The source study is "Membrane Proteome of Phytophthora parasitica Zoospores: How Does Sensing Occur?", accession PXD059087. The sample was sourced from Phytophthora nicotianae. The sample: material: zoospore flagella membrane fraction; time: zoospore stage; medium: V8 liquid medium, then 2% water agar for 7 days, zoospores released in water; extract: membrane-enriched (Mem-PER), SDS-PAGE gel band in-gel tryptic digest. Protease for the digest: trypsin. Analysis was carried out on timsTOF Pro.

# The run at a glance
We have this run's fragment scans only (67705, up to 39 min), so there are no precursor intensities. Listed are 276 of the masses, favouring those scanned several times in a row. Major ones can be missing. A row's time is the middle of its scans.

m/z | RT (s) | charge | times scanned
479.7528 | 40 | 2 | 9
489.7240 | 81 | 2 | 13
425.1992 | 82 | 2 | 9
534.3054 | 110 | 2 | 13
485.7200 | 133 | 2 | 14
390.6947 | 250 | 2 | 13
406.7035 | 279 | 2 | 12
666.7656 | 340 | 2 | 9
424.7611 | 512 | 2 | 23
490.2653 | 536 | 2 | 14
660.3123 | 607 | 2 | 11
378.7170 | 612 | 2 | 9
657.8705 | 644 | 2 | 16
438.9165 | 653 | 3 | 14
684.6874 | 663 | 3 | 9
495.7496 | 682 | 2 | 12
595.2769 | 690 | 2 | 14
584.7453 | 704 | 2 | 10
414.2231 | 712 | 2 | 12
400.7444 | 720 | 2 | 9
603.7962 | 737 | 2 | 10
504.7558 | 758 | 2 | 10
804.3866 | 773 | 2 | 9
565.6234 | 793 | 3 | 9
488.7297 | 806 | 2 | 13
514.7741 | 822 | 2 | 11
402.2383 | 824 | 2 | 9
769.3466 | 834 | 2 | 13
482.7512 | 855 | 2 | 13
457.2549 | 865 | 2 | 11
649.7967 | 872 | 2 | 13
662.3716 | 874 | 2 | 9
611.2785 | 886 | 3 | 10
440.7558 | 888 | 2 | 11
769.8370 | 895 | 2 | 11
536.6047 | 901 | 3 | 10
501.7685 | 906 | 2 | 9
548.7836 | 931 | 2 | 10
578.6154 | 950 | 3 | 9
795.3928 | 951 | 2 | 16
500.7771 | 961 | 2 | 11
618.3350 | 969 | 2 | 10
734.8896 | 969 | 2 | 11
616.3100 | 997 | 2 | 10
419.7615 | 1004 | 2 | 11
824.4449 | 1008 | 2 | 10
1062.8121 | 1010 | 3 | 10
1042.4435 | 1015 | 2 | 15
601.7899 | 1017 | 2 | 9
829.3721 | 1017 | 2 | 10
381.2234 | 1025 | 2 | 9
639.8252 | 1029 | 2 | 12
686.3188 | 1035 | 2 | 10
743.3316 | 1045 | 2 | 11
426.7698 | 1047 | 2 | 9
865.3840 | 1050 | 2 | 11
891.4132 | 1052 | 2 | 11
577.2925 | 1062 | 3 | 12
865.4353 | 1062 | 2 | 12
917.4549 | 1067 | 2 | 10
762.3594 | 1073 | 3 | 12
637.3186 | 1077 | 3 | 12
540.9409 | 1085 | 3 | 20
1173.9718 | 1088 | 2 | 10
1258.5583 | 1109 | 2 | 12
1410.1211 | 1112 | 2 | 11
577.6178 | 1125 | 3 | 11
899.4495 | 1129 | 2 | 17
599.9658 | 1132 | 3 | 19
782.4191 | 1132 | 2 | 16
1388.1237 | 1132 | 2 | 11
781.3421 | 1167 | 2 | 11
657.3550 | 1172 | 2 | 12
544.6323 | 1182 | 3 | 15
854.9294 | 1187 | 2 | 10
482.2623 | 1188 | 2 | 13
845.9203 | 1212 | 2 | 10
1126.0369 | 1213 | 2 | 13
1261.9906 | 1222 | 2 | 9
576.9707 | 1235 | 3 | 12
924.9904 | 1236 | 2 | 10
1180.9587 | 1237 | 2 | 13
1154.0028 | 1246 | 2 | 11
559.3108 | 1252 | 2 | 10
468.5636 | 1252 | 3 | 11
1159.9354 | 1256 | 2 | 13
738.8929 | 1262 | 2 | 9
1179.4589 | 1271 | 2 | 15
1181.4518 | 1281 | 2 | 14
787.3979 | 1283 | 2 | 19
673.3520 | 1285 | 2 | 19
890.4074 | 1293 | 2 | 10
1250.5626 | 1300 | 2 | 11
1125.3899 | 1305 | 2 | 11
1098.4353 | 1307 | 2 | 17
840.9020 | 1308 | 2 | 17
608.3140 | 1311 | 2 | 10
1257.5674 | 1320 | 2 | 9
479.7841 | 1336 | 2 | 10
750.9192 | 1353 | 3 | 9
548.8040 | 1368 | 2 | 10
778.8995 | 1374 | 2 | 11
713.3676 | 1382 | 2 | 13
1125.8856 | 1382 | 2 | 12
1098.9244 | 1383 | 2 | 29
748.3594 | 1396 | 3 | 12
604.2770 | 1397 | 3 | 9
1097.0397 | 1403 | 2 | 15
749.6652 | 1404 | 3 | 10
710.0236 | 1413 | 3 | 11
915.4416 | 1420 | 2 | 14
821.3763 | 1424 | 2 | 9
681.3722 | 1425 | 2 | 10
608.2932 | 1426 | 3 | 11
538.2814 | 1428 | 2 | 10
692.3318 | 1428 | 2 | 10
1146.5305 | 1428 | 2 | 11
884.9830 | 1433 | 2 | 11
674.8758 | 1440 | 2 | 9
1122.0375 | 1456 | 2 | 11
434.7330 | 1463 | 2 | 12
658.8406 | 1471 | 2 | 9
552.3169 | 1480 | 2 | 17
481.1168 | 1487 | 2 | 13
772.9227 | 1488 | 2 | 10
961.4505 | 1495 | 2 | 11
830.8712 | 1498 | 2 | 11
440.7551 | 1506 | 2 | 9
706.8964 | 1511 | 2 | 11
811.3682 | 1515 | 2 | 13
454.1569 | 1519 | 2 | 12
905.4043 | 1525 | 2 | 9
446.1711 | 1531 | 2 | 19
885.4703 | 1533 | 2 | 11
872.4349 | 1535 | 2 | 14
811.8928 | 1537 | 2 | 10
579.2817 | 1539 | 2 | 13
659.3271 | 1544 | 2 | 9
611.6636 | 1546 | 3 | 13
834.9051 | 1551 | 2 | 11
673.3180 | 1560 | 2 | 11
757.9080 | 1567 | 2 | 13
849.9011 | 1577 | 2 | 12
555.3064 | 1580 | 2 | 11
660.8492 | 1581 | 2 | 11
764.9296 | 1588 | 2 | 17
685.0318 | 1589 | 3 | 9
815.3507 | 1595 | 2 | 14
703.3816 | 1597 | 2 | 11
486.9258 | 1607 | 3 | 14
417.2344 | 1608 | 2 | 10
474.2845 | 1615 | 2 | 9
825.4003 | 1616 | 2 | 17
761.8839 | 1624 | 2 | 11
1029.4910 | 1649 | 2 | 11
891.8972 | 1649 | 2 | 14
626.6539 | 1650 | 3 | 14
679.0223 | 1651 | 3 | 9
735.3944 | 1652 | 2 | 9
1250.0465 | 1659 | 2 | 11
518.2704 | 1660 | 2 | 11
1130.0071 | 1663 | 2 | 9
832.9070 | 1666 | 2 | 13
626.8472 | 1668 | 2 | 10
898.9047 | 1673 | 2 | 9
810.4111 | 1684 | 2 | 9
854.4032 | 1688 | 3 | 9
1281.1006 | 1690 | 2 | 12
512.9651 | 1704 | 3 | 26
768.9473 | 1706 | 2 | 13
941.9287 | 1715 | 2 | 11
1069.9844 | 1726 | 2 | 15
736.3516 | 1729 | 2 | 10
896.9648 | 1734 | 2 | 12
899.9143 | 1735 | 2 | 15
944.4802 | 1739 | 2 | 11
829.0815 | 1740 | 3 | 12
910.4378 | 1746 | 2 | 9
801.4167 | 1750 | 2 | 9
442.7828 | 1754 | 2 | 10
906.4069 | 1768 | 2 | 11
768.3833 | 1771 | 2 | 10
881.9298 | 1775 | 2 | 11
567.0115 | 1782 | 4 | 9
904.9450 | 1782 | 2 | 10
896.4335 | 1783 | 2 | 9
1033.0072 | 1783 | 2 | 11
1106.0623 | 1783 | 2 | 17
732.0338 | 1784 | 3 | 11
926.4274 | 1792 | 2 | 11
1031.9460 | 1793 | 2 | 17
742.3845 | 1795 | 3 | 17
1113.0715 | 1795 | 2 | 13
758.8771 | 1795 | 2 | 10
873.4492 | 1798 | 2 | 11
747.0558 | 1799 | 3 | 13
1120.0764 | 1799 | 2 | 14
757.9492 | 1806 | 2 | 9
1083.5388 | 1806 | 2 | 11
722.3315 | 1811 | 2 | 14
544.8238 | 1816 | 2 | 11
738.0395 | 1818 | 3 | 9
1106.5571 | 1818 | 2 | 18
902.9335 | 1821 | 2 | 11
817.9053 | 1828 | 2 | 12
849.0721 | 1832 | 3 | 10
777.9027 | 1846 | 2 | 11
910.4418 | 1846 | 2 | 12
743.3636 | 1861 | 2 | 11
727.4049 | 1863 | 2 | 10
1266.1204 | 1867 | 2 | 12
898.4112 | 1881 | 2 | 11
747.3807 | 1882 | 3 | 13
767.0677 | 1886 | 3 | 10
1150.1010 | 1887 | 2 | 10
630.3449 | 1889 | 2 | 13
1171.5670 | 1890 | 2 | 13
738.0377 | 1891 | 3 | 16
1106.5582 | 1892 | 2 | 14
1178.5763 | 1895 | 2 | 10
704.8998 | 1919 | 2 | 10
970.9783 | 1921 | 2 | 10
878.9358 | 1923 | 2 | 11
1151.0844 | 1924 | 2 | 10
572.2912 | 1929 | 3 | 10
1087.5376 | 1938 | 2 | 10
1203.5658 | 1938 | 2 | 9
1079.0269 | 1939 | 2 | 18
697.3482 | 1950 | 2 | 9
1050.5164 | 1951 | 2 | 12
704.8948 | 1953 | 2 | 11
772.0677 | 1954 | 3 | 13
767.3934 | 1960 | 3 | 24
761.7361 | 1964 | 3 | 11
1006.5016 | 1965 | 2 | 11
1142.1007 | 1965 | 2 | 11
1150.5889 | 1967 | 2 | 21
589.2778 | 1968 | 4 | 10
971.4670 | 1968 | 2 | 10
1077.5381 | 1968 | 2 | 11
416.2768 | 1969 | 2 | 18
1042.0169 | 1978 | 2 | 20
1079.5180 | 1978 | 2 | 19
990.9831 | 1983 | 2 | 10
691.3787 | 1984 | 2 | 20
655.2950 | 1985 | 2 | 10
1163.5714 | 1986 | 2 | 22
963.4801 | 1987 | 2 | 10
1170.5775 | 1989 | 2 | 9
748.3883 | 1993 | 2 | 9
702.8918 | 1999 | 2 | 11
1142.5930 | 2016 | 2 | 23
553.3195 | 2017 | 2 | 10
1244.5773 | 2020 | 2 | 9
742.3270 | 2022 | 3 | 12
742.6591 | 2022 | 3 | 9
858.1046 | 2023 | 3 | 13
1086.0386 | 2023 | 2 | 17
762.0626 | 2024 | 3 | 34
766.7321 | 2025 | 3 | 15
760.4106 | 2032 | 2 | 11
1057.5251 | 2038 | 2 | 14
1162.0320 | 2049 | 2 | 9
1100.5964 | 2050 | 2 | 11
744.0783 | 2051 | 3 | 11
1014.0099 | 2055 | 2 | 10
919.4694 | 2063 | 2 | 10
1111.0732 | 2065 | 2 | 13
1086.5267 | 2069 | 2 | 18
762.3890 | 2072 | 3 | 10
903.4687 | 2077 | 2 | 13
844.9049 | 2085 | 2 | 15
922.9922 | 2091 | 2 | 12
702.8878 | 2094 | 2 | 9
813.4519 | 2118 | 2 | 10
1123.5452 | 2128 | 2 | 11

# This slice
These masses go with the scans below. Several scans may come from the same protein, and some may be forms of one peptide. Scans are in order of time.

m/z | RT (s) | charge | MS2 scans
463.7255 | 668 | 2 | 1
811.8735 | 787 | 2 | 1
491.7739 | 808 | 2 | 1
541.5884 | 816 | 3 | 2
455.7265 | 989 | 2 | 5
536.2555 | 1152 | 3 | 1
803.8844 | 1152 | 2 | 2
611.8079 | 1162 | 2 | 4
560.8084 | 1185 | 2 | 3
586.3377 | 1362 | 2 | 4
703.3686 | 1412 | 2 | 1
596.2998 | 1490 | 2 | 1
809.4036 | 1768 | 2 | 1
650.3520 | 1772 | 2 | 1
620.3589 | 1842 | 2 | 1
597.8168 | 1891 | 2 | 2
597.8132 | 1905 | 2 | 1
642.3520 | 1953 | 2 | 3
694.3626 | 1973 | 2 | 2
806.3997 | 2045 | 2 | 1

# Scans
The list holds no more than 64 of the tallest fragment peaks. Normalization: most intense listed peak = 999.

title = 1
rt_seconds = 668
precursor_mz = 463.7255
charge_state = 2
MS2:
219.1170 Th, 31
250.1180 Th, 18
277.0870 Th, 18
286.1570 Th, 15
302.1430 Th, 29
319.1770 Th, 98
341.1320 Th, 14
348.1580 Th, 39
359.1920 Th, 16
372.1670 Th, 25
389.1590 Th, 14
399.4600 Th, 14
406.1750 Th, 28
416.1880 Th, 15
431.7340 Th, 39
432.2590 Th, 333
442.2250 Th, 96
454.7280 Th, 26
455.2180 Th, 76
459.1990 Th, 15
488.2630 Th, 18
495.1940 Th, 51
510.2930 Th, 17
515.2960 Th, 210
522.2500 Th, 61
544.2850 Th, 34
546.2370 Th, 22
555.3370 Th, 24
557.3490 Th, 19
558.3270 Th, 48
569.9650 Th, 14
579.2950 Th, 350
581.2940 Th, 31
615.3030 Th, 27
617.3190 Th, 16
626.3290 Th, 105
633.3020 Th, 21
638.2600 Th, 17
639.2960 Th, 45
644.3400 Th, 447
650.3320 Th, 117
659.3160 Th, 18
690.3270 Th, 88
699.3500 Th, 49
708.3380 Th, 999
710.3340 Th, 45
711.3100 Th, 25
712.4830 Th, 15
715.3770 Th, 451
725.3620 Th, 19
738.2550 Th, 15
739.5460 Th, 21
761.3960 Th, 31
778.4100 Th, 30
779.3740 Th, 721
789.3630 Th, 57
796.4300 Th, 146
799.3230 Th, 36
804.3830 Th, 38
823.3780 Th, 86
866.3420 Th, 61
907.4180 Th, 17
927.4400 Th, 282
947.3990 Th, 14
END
Putative peptide: FAEM[Oxidation]ISGR (99%)
Protein: Acyl-coenzyme A dehydrogenase (AM587_10004168, A0A0W8B6R2)
Peak labels: 708.34 is y6 | 779.37 is y7 | 715.38 is y7-64 | 644.34 is y6-64 | 579.30 is y5 | 432.26 is y4 | 515.30 is y5-64 | 319.18 is y3 | 690.33 is y6-18 | 455.22 is precursor-17^2 | 495.19 is b4 | 348.16 is b3 | 219.12 is b2 | 277.09 is internal EM[Oxidation]

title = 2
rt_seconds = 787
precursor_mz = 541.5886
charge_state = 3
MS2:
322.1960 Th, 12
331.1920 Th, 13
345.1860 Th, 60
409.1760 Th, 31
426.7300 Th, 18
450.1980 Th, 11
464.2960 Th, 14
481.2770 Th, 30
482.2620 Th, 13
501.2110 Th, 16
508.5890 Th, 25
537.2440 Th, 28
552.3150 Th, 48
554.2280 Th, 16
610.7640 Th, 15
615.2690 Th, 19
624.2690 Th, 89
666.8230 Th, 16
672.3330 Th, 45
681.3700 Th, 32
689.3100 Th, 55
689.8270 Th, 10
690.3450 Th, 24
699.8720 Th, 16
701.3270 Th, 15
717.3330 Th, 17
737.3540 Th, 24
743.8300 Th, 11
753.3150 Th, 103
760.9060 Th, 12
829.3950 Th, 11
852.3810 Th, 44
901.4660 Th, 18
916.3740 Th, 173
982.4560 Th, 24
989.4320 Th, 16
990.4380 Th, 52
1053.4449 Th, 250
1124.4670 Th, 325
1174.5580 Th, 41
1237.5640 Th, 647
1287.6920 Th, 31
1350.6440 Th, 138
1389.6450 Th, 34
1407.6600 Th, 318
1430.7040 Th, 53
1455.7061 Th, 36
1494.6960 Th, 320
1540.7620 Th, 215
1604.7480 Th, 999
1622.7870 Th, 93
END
Putative peptide: QSGLLAHYESQM[Oxidation]DK (99%)
Protein: Acyl-coenzyme A dehydrogenase (AM587_10004168, A0A0W8B6R2)
Peak labels: 1237.56 is y10 | 1124.47 is y9 | 1494.70 is y13 | 1407.66 is y12 | 1053.44 is y8 | 916.37 is y7 | 1350.64 is y11 | 753.32 is y6 | 624.27 is y5 | 345.19 is b7-18^2 | 689.31 is y6-64 | 1430.70 is y13-64 | 552.32 is b6-18 | 852.38 is y7-64 | 1389.65 is y12-18 | 409.18 is y3 | 481.28 is b5-18 | 537.24 is y4 | 982.46 is b9-17 | 426.73 is b8-18^2 | 989.43 is y8-64 | 501.21 is internal AHYE | 554.23 is y9-17^2 | 666.82 is y11-18^2 | 610.76 is y10-17^2 | 482.26 is b5-17

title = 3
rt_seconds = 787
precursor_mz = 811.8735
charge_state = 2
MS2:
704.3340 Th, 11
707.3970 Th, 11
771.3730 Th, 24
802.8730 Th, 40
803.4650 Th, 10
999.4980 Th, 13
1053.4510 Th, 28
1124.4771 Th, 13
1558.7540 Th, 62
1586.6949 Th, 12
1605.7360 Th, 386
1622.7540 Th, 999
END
Putative peptide: QSGLLAHYESQM[Oxidation]DK (90%)
Protein: Acyl-coenzyme A dehydrogenase (AM587_10004168, A0A0W8B6R2)
Peak labels: 1622.75 is precursor | 802.87 is precursor-18^2 | 1053.45 is y8 | 1124.48 is y9 | 999.50 is b9 | 704.33 is y12^2 | 707.40 is b7

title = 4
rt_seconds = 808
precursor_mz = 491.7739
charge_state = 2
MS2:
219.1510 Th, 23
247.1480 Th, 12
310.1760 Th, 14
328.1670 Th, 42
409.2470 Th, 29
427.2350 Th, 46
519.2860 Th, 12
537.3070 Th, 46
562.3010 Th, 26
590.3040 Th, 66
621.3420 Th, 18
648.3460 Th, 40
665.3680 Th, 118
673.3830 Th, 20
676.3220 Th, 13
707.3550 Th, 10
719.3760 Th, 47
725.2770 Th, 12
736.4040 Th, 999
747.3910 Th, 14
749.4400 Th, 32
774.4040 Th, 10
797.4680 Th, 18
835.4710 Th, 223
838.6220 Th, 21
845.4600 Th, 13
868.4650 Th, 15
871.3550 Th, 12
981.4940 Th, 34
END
Putative peptide: FVAQQVYK (99%)
Protein: Acyl-coenzyme A dehydrogenase (AM587_10004168, A0A0W8B6R2)
Peak labels: 736.40 is y6 | 835.47 is y7 | 665.37 is y5 | 719.38 is y6-17 | 427.24 is internal VAQQ | 537.31 is y4 | 648.35 is y5-17 | 409.25 is y3 | 219.15 is a2 | 310.18 is y2 | 247.15 is b2

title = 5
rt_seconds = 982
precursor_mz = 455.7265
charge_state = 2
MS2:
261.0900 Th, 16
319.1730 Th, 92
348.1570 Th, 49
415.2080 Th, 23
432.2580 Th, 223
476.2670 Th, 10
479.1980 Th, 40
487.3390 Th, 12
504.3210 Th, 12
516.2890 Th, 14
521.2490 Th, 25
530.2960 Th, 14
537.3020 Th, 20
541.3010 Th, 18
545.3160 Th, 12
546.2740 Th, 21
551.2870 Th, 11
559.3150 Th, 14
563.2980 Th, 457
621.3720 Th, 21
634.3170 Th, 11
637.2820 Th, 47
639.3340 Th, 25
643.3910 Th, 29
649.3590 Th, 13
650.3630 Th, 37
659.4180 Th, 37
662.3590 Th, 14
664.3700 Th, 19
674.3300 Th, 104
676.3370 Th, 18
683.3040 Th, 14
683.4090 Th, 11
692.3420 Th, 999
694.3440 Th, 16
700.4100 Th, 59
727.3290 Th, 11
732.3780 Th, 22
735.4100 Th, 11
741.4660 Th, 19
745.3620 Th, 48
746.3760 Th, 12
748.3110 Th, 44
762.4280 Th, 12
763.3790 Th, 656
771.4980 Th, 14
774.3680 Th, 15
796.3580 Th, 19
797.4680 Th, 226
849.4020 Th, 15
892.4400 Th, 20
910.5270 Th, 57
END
Compared with scan 1, this peptide measures about 16.00 Da lighter. Shared peaks include scan 1's b3, y3 and y4. Moved by the same mass: scan 1's b4 to 479.20, y5 to 563.30, y6 to 692.34, y7 to 763.38.
Putative peptide: FAEMISGR (99%)
Protein: Acyl-coenzyme A dehydrogenase (AM587_10004168, A0A0W8B6R2)
Peak labels: 692.34 is y6 | 763.38 is y7 | 563.30 is y5 | 432.26 is y4 | 674.33 is y6-18 | 319.17 is y3 | 348.16 is b3 | 745.36 is y7-18 | 479.20 is b4 | 546.27 is y5-17 | 261.09 is internal EM

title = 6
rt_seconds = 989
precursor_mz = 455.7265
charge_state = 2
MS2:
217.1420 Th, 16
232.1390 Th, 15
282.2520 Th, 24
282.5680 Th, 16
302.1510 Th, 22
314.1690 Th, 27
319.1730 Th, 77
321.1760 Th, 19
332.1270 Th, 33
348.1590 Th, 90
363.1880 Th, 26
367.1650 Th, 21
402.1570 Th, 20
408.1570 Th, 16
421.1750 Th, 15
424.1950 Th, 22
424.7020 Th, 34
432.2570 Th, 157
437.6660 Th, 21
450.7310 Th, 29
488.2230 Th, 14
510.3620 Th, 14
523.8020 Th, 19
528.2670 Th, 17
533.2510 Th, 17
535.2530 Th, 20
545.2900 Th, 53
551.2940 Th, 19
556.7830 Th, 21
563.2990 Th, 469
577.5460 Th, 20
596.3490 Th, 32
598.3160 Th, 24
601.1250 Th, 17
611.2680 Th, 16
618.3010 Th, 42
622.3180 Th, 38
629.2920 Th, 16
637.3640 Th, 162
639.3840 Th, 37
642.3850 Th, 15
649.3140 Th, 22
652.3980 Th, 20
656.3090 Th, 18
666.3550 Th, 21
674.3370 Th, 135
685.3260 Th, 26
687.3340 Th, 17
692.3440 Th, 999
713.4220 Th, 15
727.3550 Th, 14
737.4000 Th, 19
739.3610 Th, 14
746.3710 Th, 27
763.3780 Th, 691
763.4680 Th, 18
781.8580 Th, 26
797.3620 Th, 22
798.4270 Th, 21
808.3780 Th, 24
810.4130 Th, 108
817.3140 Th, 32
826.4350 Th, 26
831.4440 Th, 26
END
Same precursor as scan 5 and at about the same time. The peaks in common include scan 5's b3, y3, y4, y5, y6 and y7.
Putative peptide: FAEMISGR (99%)
Protein: Acyl-coenzyme A dehydrogenase (AM587_10004168, A0A0W8B6R2)
Peak labels: 692.34 is y6 | 763.38 is y7 | 563.30 is y5 | 432.26 is y4 | 674.34 is y6-18 | 348.16 is b3 | 319.17 is y3 | 545.29 is y5-18 | 332.13 is internal AEM | 302.15 is y3-17 | 232.14 is y2

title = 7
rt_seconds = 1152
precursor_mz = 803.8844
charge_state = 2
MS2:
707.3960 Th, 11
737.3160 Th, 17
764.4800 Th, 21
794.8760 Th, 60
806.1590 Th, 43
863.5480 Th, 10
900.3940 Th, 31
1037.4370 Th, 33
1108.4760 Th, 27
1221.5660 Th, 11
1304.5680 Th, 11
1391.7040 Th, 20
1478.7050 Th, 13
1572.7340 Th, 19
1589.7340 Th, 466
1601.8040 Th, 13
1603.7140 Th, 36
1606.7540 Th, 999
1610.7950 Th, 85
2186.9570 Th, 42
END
Compared with scan 2, this peptide measures about 15.99 Da lighter. Moved by the same mass: scan 2's y6 to 737.32, y7 to 900.39, y8 to 1037.44, y9 to 1108.48, y10 to 1221.57.
Putative peptide: QSGLLAHYESQMDK (90%)
Protein: Acyl-coenzyme A dehydrogenase (AM587_10004168, A0A0W8B6R2)
Peak labels: 1606.75 is precursor | 794.88 is precursor-18^2 | 1037.44 is y8 | 900.39 is y7 | 1108.48 is y9 | 737.32 is y6 | 1478.71 is y13 | 1221.57 is y10 | 707.40 is b7

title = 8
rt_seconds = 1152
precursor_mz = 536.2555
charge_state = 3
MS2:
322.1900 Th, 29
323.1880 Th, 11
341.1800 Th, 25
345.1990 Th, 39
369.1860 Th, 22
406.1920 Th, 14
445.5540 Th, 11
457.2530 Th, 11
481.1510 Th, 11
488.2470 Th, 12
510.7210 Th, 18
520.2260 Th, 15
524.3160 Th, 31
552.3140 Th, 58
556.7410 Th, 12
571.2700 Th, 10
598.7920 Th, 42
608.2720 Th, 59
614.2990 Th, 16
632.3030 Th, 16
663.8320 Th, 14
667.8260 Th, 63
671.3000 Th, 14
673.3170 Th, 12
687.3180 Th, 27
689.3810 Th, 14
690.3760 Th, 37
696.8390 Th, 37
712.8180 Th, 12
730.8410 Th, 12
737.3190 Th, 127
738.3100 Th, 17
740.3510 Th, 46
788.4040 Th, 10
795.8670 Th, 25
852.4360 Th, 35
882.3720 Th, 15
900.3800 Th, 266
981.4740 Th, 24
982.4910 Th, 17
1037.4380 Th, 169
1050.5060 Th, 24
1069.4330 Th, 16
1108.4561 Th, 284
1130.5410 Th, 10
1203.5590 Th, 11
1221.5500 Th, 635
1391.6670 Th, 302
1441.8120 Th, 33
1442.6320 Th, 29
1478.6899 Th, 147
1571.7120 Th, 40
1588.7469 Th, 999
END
The same neutral mass as scan 7, at another charge and at about the same time. Recurring here: that scan's y6, y7, y8, y10 and y13.
Putative peptide: QSGLLAHYESQMDK (99%)
Protein: Acyl-coenzyme A dehydrogenase (AM587_10004168, A0A0W8B6R2)
Peak labels: 1221.55 is y10 | 1391.67 is y12 | 900.38 is y7 | 1037.44 is y8 | 1478.69 is y13 | 737.32 is y6 | 667.83 is y11^2 | 608.27 is y5 | 552.31 is b6-18 | 598.79 is b11-18^2 | 852.44 is b8-18 | 322.19 is internal LAH | 1442.63 is b13-18 | 981.47 is b9-18 | 882.37 is y7-18 | 689.38 is b7-18 | 673.32 is b12^2 | 1203.56 is y10-18 | 445.55 is y11^3

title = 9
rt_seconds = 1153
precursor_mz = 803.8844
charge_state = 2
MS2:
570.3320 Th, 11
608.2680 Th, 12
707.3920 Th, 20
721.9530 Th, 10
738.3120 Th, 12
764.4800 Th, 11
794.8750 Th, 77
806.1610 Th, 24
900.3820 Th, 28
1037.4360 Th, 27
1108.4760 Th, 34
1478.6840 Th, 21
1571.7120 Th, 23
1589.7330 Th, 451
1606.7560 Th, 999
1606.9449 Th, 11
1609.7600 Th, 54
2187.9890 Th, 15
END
Same precursor as scan 7 and at about the same time. The peaks in common include scan 7's b7, y7, y8, y9 and y13.
Putative peptide: QSGLLAHYESQMDK (90%)
Protein: Acyl-coenzyme A dehydrogenase (AM587_10004168, A0A0W8B6R2)
Peak labels: 1606.76 is precursor | 794.88 is precursor-18^2 | 1108.48 is y9 | 900.38 is y7 | 1037.44 is y8 | 1478.68 is y13 | 707.39 is b7 | 608.27 is y5 | 570.33 is b6

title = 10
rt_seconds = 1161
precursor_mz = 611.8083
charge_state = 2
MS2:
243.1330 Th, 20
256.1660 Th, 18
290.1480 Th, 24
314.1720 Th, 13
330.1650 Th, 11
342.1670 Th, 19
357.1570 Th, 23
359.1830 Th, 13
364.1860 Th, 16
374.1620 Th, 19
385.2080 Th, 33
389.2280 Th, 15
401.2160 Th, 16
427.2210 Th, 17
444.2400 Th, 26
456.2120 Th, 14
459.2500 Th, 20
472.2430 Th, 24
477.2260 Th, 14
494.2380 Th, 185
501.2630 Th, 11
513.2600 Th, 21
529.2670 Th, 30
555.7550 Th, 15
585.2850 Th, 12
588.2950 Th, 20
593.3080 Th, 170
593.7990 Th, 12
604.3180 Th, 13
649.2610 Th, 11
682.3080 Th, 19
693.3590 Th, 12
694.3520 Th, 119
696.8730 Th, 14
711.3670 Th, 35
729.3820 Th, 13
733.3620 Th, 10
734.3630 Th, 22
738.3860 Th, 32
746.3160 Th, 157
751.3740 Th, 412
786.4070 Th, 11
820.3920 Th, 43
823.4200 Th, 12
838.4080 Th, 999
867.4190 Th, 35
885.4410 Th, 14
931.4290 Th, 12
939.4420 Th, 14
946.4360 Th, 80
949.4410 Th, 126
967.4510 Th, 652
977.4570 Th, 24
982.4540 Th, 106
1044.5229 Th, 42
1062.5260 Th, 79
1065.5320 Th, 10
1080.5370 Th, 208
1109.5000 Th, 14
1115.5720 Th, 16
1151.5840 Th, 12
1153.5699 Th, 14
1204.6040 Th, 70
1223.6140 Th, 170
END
Putative peptide: AALESGTVGFDR (99%)
Protein: Acyl-coenzyme A dehydrogenase (AM587_10004168, A0A0W8B6R2)
Peak labels: 838.41 is y8 | 967.45 is y9 | 751.37 is y7 | 1080.54 is y10 | 494.24 is y4 | 593.31 is y5 | 949.44 is y9-18 | 694.35 is y6 | 1062.53 is y10-18 | 820.39 is y8-18 | 711.37 is b8-18 | 385.21 is b4 | 529.27 is b6 | 290.15 is y2 | 472.24 is b5 | 243.13 is internal LE | 256.17 is b3 | 314.17 is internal ALE | 729.38 is b8 | 1151.58 is y11 | 330.17 is internal LES | 786.41 is b9 | 733.36 is y7-18

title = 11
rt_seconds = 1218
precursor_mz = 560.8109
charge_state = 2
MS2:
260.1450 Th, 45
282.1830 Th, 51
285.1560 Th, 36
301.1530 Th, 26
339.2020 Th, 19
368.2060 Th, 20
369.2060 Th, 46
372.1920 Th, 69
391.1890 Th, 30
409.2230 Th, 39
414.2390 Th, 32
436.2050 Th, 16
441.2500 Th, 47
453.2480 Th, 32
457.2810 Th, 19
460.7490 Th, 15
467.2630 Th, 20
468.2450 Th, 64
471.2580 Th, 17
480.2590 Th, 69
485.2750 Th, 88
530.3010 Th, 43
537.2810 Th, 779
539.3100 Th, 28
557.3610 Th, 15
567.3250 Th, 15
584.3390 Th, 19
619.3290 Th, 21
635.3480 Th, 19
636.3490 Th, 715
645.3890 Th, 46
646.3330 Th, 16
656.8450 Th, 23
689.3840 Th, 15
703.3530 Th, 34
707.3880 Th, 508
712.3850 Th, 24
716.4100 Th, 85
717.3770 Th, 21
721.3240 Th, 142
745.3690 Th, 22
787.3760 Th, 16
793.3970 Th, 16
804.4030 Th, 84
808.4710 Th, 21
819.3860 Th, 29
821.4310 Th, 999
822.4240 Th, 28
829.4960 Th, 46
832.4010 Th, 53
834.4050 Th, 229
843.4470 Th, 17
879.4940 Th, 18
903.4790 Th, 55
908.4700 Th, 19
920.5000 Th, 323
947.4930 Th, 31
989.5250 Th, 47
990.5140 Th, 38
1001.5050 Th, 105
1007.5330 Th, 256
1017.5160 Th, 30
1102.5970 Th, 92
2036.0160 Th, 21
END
Putative peptide: LSVNAVGAYAR (99%)
Protein: Acyl-coenzyme A dehydrogenase (AM587_10004168, A0A0W8B6R2)
Peak labels: 821.43 is y8 | 537.28 is y5 | 636.35 is y6 | 707.39 is y7 | 920.50 is y9 | 1007.53 is y10 | 485.28 is b5 | 804.40 is y8-17 | 480.26 is y4 | 372.19 is internal SVNA | 468.25 is b5-17 | 903.48 is y9-17 | 282.18 is b3-18 | 989.53 is y10-18 | 409.22 is y3 | 990.51 is y10-17 | 285.16 is internal VNA | 414.24 is b4 | 301.15 is internal SVN | 619.33 is y6-17 | 467.26 is b5-18 | 457.28 is a5 | 584.34 is b6 | 460.75 is y9^2

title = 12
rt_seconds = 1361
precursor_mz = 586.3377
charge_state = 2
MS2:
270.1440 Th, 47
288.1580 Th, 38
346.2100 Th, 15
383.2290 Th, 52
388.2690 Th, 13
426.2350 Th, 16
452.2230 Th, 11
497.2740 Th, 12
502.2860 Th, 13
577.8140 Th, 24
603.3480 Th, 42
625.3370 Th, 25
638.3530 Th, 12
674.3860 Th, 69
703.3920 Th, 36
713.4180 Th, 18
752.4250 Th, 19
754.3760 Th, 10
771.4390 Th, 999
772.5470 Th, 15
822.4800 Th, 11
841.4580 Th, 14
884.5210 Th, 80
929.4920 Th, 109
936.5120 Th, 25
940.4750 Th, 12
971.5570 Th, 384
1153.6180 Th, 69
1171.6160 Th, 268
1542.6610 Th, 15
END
Putative peptide: SISLPASAVAGAK (99%)
Protein: Acyl-coenzyme A dehydrogenase (AM587_10004168, A0A0W8B6R2)
Peak labels: 771.44 is y9 | 971.56 is y11 | 884.52 is y10 | 674.39 is y8 | 383.23 is b4-18 | 270.14 is b3-18 | 603.35 is y7 | 288.16 is b3 | 936.51 is b11-18 | 426.24 is internal PASAV | 346.21 is y4 | 497.27 is internal PASAVA | 638.35 is b7-18

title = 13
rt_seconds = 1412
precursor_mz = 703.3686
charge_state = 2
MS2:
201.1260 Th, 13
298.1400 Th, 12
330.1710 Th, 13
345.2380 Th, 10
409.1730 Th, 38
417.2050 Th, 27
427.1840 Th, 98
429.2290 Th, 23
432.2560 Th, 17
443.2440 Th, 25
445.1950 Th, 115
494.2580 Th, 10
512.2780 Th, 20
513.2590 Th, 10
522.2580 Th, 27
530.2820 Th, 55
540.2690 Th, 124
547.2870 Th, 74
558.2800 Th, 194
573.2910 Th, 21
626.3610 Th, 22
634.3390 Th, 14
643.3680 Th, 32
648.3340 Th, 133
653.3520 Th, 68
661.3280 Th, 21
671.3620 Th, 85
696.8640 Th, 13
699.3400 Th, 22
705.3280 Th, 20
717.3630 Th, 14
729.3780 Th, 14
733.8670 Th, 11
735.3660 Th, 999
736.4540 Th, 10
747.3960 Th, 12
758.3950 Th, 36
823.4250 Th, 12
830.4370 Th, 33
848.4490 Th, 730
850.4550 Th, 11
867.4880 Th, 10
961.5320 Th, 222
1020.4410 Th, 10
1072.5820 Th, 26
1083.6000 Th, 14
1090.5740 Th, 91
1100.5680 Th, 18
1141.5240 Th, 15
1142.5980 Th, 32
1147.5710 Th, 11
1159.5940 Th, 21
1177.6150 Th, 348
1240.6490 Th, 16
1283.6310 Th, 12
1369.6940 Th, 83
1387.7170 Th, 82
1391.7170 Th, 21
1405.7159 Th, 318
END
Putative peptide: Q[Deamidated]VSELISTDSAVR (99%)
Protein: Acyl-coenzyme A dehydrogenase (AM587_10004168, A0A0W8B6R2)
Peak labels: 735.37 is y7 | 848.45 is y8 | 1177.62 is y11 | 1405.72 is precursor | 961.53 is y9 | 558.28 is b5 | 648.33 is y6 | 540.27 is b5-18 | 445.20 is b4 | 427.18 is b4-18 | 1090.57 is y10 | 671.36 is b6 | 547.29 is y5 | 653.35 is b6-18 | 530.28 is a5 | 758.40 is b7 | 830.44 is y8-18 | 643.37 is a6 | 1159.59 is y11-18 | 432.26 is y4 | 717.36 is y7-18 | 201.13 is a2 | 298.14 is b3-18

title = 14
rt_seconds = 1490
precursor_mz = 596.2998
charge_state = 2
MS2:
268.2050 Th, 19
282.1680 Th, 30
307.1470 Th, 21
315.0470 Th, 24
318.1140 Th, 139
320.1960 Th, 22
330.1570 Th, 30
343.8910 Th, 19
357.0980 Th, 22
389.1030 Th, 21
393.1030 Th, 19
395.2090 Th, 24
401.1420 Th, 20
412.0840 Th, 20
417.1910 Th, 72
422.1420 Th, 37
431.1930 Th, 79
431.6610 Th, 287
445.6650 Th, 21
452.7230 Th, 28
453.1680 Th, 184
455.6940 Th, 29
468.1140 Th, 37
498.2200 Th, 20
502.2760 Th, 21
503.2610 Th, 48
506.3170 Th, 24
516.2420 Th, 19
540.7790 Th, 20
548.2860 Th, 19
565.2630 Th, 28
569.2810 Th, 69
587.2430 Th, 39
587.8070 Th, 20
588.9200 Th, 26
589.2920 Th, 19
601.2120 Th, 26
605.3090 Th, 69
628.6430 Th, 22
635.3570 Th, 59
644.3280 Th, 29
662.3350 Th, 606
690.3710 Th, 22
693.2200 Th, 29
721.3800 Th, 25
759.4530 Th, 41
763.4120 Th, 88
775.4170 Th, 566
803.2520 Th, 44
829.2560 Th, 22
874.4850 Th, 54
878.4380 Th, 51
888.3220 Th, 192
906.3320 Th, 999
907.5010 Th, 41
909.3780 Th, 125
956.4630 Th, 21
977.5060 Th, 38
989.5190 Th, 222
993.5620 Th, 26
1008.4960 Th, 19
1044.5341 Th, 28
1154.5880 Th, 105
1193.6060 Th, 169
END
Putative peptide: AMDVLGGAGIC[Carbamidomethyl]K (99%)
Protein: Acyl-coenzyme A dehydrogenase (AM587_10004168, A0A0W8B6R2)
Peak labels: 662.34 is y7 | 775.42 is y8 | 989.52 is y10 | 318.11 is b3 | 417.19 is b4 | 605.31 is y6 | 569.28 is b6-18 | 874.49 is y9 | 307.15 is y2 | 548.29 is y5

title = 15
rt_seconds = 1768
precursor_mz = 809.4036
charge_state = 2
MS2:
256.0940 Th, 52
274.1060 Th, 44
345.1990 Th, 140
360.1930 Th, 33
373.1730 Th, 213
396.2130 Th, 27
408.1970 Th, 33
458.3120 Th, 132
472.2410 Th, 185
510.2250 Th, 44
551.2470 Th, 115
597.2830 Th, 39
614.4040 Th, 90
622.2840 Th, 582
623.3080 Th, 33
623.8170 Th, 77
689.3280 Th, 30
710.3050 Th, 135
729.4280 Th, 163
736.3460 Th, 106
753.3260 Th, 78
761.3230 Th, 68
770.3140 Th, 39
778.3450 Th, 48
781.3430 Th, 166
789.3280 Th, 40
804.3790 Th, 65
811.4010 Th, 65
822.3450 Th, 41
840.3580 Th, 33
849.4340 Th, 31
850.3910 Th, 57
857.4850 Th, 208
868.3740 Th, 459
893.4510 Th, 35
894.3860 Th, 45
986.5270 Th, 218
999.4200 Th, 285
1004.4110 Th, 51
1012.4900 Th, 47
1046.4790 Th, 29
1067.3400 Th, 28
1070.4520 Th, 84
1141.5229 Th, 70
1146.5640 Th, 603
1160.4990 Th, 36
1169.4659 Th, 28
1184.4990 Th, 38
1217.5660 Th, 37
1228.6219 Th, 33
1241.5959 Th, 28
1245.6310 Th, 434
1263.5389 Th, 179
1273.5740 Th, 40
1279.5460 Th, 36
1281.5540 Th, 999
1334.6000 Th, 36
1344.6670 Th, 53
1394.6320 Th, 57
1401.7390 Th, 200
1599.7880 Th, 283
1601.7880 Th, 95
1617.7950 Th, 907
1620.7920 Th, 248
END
Putative peptide: DTGVVC[Carbamidomethyl]EQDGVLGIR (99%)
Protein: Acyl-coenzyme A dehydrogenase (AM587_10004168, A0A0W8B6R2)
Peak labels: 1617.80 is precursor | 1146.56 is y10 | 1245.63 is y11 | 986.53 is y9 | 373.17 is b4 | 857.49 is y8 | 1401.74 is y13 | 472.24 is b5 | 729.43 is y7 | 458.31 is y4 | 614.40 is y6 | 761.32 is b7 | 256.09 is b3-18 | 1004.41 is b9 | 274.11 is b3 | 1273.57 is b12 | 1160.50 is b11 | 623.31 is y11^2 | 1228.62 is y11-17

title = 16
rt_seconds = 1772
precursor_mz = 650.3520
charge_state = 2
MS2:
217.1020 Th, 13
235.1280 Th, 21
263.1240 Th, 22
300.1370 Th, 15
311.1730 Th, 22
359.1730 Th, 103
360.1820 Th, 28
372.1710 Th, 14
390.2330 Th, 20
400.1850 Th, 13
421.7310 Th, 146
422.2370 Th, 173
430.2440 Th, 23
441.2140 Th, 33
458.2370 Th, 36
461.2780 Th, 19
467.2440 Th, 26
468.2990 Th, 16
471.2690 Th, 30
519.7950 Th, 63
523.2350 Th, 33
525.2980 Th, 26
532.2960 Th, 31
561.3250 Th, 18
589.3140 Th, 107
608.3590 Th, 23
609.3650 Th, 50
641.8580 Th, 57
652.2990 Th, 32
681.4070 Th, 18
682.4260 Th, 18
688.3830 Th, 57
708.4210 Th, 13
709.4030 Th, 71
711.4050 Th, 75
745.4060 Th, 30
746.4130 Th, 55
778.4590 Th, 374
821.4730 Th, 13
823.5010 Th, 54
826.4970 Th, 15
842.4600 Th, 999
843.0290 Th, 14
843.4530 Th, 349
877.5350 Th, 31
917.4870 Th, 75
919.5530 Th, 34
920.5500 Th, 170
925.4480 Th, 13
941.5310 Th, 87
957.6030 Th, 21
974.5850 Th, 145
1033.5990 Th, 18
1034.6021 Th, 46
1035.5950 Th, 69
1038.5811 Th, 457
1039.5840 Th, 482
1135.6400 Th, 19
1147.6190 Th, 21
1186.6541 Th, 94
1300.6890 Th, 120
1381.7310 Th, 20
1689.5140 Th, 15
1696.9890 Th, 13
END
Putative peptide: NFPVPGVGPIM[Oxidation]R (99%)
Protein: Acyl-coenzyme A dehydrogenase (AM587_10004168, A0A0W8B6R2)
Peak labels: 842.46 is y8 | 1039.58 is y10+i | 1038.58 is y10 | 778.46 is y8-64 | 421.73 is y8^2 | 974.59 is y10-64 | 589.31 is y5 | 359.17 is b3 | 941.53 is y9 | 519.80 is y10^2 | 688.38 is y6 | 458.24 is b4 | 441.21 is b4-17 | 532.30 is y4 | 877.54 is y9-64 | 745.41 is y7 | 471.27 is y9^2 | 430.24 is a4 | 311.17 is internal PGVG | 681.41 is y7-64

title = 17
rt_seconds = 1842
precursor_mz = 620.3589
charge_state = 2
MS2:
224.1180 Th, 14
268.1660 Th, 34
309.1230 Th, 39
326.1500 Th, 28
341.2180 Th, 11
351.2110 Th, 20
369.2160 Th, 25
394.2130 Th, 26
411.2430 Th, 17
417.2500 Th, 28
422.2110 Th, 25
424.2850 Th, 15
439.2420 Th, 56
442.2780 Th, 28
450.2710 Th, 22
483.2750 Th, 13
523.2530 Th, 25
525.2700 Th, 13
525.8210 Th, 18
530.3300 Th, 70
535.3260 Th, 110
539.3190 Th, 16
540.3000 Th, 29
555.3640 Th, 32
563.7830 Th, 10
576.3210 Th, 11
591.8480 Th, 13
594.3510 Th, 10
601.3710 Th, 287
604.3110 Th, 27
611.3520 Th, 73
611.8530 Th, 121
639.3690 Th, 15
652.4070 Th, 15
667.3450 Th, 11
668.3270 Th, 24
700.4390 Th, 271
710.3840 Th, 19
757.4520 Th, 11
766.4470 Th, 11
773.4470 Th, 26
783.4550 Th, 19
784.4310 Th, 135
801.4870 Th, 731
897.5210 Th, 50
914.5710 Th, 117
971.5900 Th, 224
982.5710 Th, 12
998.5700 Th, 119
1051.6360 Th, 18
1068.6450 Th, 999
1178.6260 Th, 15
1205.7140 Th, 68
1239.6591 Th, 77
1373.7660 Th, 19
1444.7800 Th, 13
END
Putative peptide: GNPGITVALLER (99%)
Protein: Acyl-coenzyme A dehydrogenase (AM587_10004168, A0A0W8B6R2)
Peak labels: 1068.65 is y10 | 801.49 is y7 | 601.37 is y5 | 700.44 is y6 | 971.59 is y9 | 611.85 is precursor-17^2 | 914.57 is y8 | 611.35 is precursor-18^2 | 530.33 is y4 | 309.12 is b4-17 | 268.17 is internal PGI | 417.25 is y3 | 326.15 is b4 | 523.25 is b6-17 | 422.21 is b5-17 | 369.22 is internal PGIT | 710.38 is b8 | 525.82 is y10-18^2 | 539.32 is internal PGITVA | 591.85 is y11^2

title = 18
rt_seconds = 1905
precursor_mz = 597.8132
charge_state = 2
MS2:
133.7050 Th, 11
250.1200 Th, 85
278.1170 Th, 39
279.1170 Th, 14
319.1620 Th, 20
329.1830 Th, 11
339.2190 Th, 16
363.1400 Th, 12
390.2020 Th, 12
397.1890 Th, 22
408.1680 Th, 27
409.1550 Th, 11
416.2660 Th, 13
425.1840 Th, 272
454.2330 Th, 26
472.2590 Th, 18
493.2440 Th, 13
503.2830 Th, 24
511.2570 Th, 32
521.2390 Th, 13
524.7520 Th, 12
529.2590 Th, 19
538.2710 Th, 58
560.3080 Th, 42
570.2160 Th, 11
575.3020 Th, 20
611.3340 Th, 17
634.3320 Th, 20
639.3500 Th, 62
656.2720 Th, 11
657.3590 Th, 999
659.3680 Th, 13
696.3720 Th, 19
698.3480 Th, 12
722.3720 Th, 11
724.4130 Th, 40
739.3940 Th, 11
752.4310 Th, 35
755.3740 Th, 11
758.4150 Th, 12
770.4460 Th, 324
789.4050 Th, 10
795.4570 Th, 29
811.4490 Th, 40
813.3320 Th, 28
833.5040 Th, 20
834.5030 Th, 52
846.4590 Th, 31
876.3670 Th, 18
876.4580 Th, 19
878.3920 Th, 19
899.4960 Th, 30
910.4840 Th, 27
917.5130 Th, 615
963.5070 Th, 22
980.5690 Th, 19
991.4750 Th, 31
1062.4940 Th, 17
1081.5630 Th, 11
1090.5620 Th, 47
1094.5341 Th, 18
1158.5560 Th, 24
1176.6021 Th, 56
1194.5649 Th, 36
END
Putative peptide: NYFLPGLADGK (99%)
Protein: Acyl-coenzyme A dehydrogenase (AM587_10004168, A0A0W8B6R2)
Peak labels: 657.36 is y7 | 917.51 is y9 | 770.45 is y8 | 425.18 is b3 | 250.12 is a2 | 639.35 is y7-18 | 538.27 is b4 | 560.31 is y6 | 278.12 is b2 | 752.43 is y8-18 | 511.26 is internal PGLADG | 991.48 is b9 | 899.50 is y9-18 | 454.23 is internal PGLAD | 503.28 is y5 | 397.19 is a3 | 319.16 is y3 | 876.46 is b8 | 521.24 is b4-17 | 390.20 is y4 | 329.18 is y7^2

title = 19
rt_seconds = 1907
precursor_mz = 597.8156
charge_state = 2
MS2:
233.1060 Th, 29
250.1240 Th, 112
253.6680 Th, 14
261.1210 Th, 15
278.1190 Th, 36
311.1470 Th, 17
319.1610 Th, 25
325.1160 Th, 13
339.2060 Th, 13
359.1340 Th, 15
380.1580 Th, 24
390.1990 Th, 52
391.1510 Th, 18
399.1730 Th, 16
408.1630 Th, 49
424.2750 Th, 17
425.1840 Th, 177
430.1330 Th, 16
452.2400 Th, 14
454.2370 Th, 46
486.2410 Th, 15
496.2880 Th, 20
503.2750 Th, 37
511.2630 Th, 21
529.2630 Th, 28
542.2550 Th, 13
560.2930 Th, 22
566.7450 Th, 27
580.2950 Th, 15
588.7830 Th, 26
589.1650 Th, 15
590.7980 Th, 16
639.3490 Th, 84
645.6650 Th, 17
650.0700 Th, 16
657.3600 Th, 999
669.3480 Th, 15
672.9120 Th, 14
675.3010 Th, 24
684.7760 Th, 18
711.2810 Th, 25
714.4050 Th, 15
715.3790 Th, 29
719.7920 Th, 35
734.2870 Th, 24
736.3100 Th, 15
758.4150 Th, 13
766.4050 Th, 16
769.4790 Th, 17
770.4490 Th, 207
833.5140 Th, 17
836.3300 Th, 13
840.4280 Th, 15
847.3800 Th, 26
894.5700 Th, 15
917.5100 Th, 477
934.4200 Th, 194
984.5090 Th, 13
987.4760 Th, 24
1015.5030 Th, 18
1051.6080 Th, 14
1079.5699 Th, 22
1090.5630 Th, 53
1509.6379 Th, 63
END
Same precursor as scan 18 and at about the same time. Shared peaks include that scan's b2, b3, y3, y4, y5, y7, y8 and y9.
Putative peptide: NYFLPGLADGK (99%)
Protein: Acyl-coenzyme A dehydrogenase (AM587_10004168, A0A0W8B6R2)
Peak labels: 657.36 is y7 | 917.51 is y9 | 770.45 is y8 | 425.18 is b3 | 639.35 is y7-18 | 390.20 is y4 | 408.16 is b3-17 | 503.28 is y5 | 278.12 is b2 | 319.16 is y3 | 675.30 is b6-17 | 560.29 is y6 | 339.21 is internal PGLA

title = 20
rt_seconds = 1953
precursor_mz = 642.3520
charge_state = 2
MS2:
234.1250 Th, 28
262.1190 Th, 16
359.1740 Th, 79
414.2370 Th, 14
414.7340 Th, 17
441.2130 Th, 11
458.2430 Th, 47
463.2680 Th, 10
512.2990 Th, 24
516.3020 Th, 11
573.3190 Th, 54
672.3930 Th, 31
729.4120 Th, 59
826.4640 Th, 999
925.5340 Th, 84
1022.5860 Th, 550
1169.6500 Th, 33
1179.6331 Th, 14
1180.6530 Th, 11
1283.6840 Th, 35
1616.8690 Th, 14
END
Against scan 16, the neutral mass is about 16.00 Da lighter. The peaks in common include scan 16's b3 and b4. Shifted by that mass: scan 16's y4 to 516.30, y5 to 573.32, y6 to 672.39, y7 to 729.41, y8 to 826.46.
Putative peptide: NFPVPGVGPIMR (99%)
Protein: Acyl-coenzyme A dehydrogenase (AM587_10004168, A0A0W8B6R2)
Peak labels: 826.46 is y8 | 1022.59 is y10 | 925.53 is y9 | 359.17 is b3 | 729.41 is y7 | 573.32 is y5 | 458.24 is b4 | 1169.65 is y11 | 672.39 is y6 | 234.13 is a2 | 262.12 is b2 | 441.21 is b4-17 | 516.30 is y4 | 463.27 is y9^2

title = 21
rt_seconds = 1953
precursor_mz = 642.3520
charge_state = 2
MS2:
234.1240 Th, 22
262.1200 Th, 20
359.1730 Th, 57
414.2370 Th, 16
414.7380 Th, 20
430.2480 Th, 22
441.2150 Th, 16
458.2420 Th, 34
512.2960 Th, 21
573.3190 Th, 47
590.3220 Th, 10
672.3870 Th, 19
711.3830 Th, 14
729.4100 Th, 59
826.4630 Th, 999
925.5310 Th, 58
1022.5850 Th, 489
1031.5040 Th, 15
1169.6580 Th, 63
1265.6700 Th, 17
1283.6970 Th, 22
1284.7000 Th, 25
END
The same precursor as scan 20 and at about the same time. Recurring here: that scan's b4, y5, y6, y7, y8, y9, y10 and y11.
Putative peptide: NFPVPGVGPIMR (99%)
Protein: Acyl-coenzyme A dehydrogenase (AM587_10004168, A0A0W8B6R2)
Peak labels: 826.46 is y8 | 1022.59 is y10 | 1169.66 is y11 | 729.41 is y7 | 925.53 is y9 | 359.17 is b3 | 573.32 is y5 | 458.24 is b4 | 1284.70 is precursor+i | 234.12 is a2 | 430.25 is a4 | 1283.70 is precursor | 262.12 is b2 | 672.39 is y6 | 441.22 is b4-17 | 711.38 is b7

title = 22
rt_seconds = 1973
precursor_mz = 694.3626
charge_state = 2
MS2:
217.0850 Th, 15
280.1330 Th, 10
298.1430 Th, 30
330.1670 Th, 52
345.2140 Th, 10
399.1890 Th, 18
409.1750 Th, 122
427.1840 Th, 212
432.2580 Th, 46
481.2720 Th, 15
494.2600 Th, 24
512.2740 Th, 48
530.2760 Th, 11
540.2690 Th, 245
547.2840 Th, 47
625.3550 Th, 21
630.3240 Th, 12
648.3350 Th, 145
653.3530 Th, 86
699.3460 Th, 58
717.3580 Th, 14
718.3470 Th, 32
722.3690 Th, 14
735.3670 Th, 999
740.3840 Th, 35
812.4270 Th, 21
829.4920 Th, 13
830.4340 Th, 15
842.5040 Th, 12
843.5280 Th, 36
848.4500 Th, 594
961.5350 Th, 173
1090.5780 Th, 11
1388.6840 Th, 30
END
Relative to scan 13, this peptide measures about 18.01 Da lighter. Shared peaks include that scan's y4, y5, y6, y7, y8, y9 and y10. Shifted by that mass: that scan's b4 to 427.18, b5 to 540.27, b6 to 653.35, b7 to 740.38.
Putative peptide: [Gln->pyro-Glu]-QVSELISTDSAVR (99%)
Protein: Acyl-coenzyme A dehydrogenase (AM587_10004168, A0A0W8B6R2)
Peak labels: 735.37 is y7 | 848.45 is y8 | 540.27 is b5 | 427.18 is b4 | 961.54 is y9 | 648.34 is y6 | 409.18 is b4-18 | 653.35 is b6 | 330.17 is internal SEL | 512.27 is a5 | 547.28 is y5 | 432.26 is y4 | 740.38 is b7 | 298.14 is b3 | 625.36 is a6 | 399.19 is a4 | 217.09 is internal SE | 481.27 is y9^2 | 830.43 is y8-18 | 722.37 is b7-18 | 717.36 is y7-18 | 630.32 is y6-18 | 1090.58 is y10 | 280.13 is b3-18

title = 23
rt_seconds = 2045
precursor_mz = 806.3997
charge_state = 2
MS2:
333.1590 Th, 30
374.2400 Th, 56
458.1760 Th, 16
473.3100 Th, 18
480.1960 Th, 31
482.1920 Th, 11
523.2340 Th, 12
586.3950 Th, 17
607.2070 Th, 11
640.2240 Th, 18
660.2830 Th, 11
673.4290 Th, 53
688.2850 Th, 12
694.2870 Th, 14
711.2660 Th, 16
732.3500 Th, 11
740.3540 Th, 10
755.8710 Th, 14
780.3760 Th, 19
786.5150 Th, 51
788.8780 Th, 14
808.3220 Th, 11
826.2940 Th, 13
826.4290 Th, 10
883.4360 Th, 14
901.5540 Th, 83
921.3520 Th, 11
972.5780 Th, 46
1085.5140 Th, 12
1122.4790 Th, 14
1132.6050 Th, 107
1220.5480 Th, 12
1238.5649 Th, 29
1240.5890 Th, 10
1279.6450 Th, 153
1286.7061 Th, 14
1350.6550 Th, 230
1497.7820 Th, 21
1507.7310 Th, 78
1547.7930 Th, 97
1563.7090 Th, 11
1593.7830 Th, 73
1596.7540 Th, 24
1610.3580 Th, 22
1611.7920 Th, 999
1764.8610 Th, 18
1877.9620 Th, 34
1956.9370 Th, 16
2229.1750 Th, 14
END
Putative peptide: NFAM[Oxidation]C[Carbamidomethyl]ADLSLVLGGK (99%)
Protein: Acyl-coenzyme A dehydrogenase (AM587_10004168, A0A0W8B6R2)
Peak labels: 1611.79 is precursor | 1279.65 is y12 | 1132.61 is y11 | 901.55 is y9 | 374.24 is y4 | 673.43 is y7 | 786.52 is y8 | 972.58 is y10 | 480.20 is b4 | 333.16 is b3 | 1238.56 is b11 | 640.22 is b5 | 473.31 is y5 | 586.40 is y6 | 711.27 is b6 | 1122.48 is b10-17 | 826.29 is b7 | 1220.55 is b11-18 | 921.35 is b8-18

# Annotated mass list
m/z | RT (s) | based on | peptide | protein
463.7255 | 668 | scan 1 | FAEM[Oxidation]ISGR | Acyl-coenzyme A dehydrogenase (A0A0W8B6R2)
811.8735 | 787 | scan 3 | QSGLLAHYESQM[Oxidation]DK | Acyl-coenzyme A dehydrogenase (A0A0W8B6R2)
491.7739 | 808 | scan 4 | FVAQQVYK | Acyl-coenzyme A dehydrogenase (A0A0W8B6R2)
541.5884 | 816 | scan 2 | QSGLLAHYESQM[Oxidation]DK | Acyl-coenzyme A dehydrogenase (A0A0W8B6R2)
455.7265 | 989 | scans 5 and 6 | FAEMISGR | Acyl-coenzyme A dehydrogenase (A0A0W8B6R2)
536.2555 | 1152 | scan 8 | QSGLLAHYESQMDK | Acyl-coenzyme A dehydrogenase (A0A0W8B6R2)
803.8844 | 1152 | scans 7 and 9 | QSGLLAHYESQMDK | Acyl-coenzyme A dehydrogenase (A0A0W8B6R2)
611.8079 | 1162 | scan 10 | AALESGTVGFDR | Acyl-coenzyme A dehydrogenase (A0A0W8B6R2)
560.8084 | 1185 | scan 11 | LSVNAVGAYAR | Acyl-coenzyme A dehydrogenase (A0A0W8B6R2)
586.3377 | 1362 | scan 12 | SISLPASAVAGAK | Acyl-coenzyme A dehydrogenase (A0A0W8B6R2)
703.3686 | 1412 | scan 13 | Q[Deamidated]VSELISTDSAVR | Acyl-coenzyme A dehydrogenase (A0A0W8B6R2)
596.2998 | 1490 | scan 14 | AMDVLGGAGIC[Carbamidomethyl]K | Acyl-coenzyme A dehydrogenase (A0A0W8B6R2)
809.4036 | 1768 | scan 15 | DTGVVC[Carbamidomethyl]EQDGVLGIR | Acyl-coenzyme A dehydrogenase (A0A0W8B6R2)
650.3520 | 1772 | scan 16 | NFPVPGVGPIM[Oxidation]R | Acyl-coenzyme A dehydrogenase (A0A0W8B6R2)
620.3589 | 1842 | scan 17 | GNPGITVALLER | Acyl-coenzyme A dehydrogenase (A0A0W8B6R2)
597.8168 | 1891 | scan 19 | NYFLPGLADGK | Acyl-coenzyme A dehydrogenase (A0A0W8B6R2)
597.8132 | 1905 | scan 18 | NYFLPGLADGK | Acyl-coenzyme A dehydrogenase (A0A0W8B6R2)
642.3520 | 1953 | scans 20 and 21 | NFPVPGVGPIMR | Acyl-coenzyme A dehydrogenase (A0A0W8B6R2)
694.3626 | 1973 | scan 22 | [Gln->pyro-Glu]-QVSELISTDSAVR | Acyl-coenzyme A dehydrogenase (A0A0W8B6R2)
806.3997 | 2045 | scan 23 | NFAM[Oxidation]C[Carbamidomethyl]ADLSLVLGGK | Acyl-coenzyme A dehydrogenase (A0A0W8B6R2)

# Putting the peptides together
- Scans 1, 2, 3, 4, 5, 6, 7, 8, 9, 10, 11, 12, 13, 14, 15, 16, 17, 18, 19, 20, 21, 22 and 23: 13 peptides of Acyl-coenzyme A dehydrogenase (AM587_10004168, A0A0W8B6R2). These scans cover residues 39-46, 61-72, 193-203, 224-238, 272-283, 341-364, 432-443, 533-546, 550-564, 567-574, 626-637 and 657-669 of its 764 residues.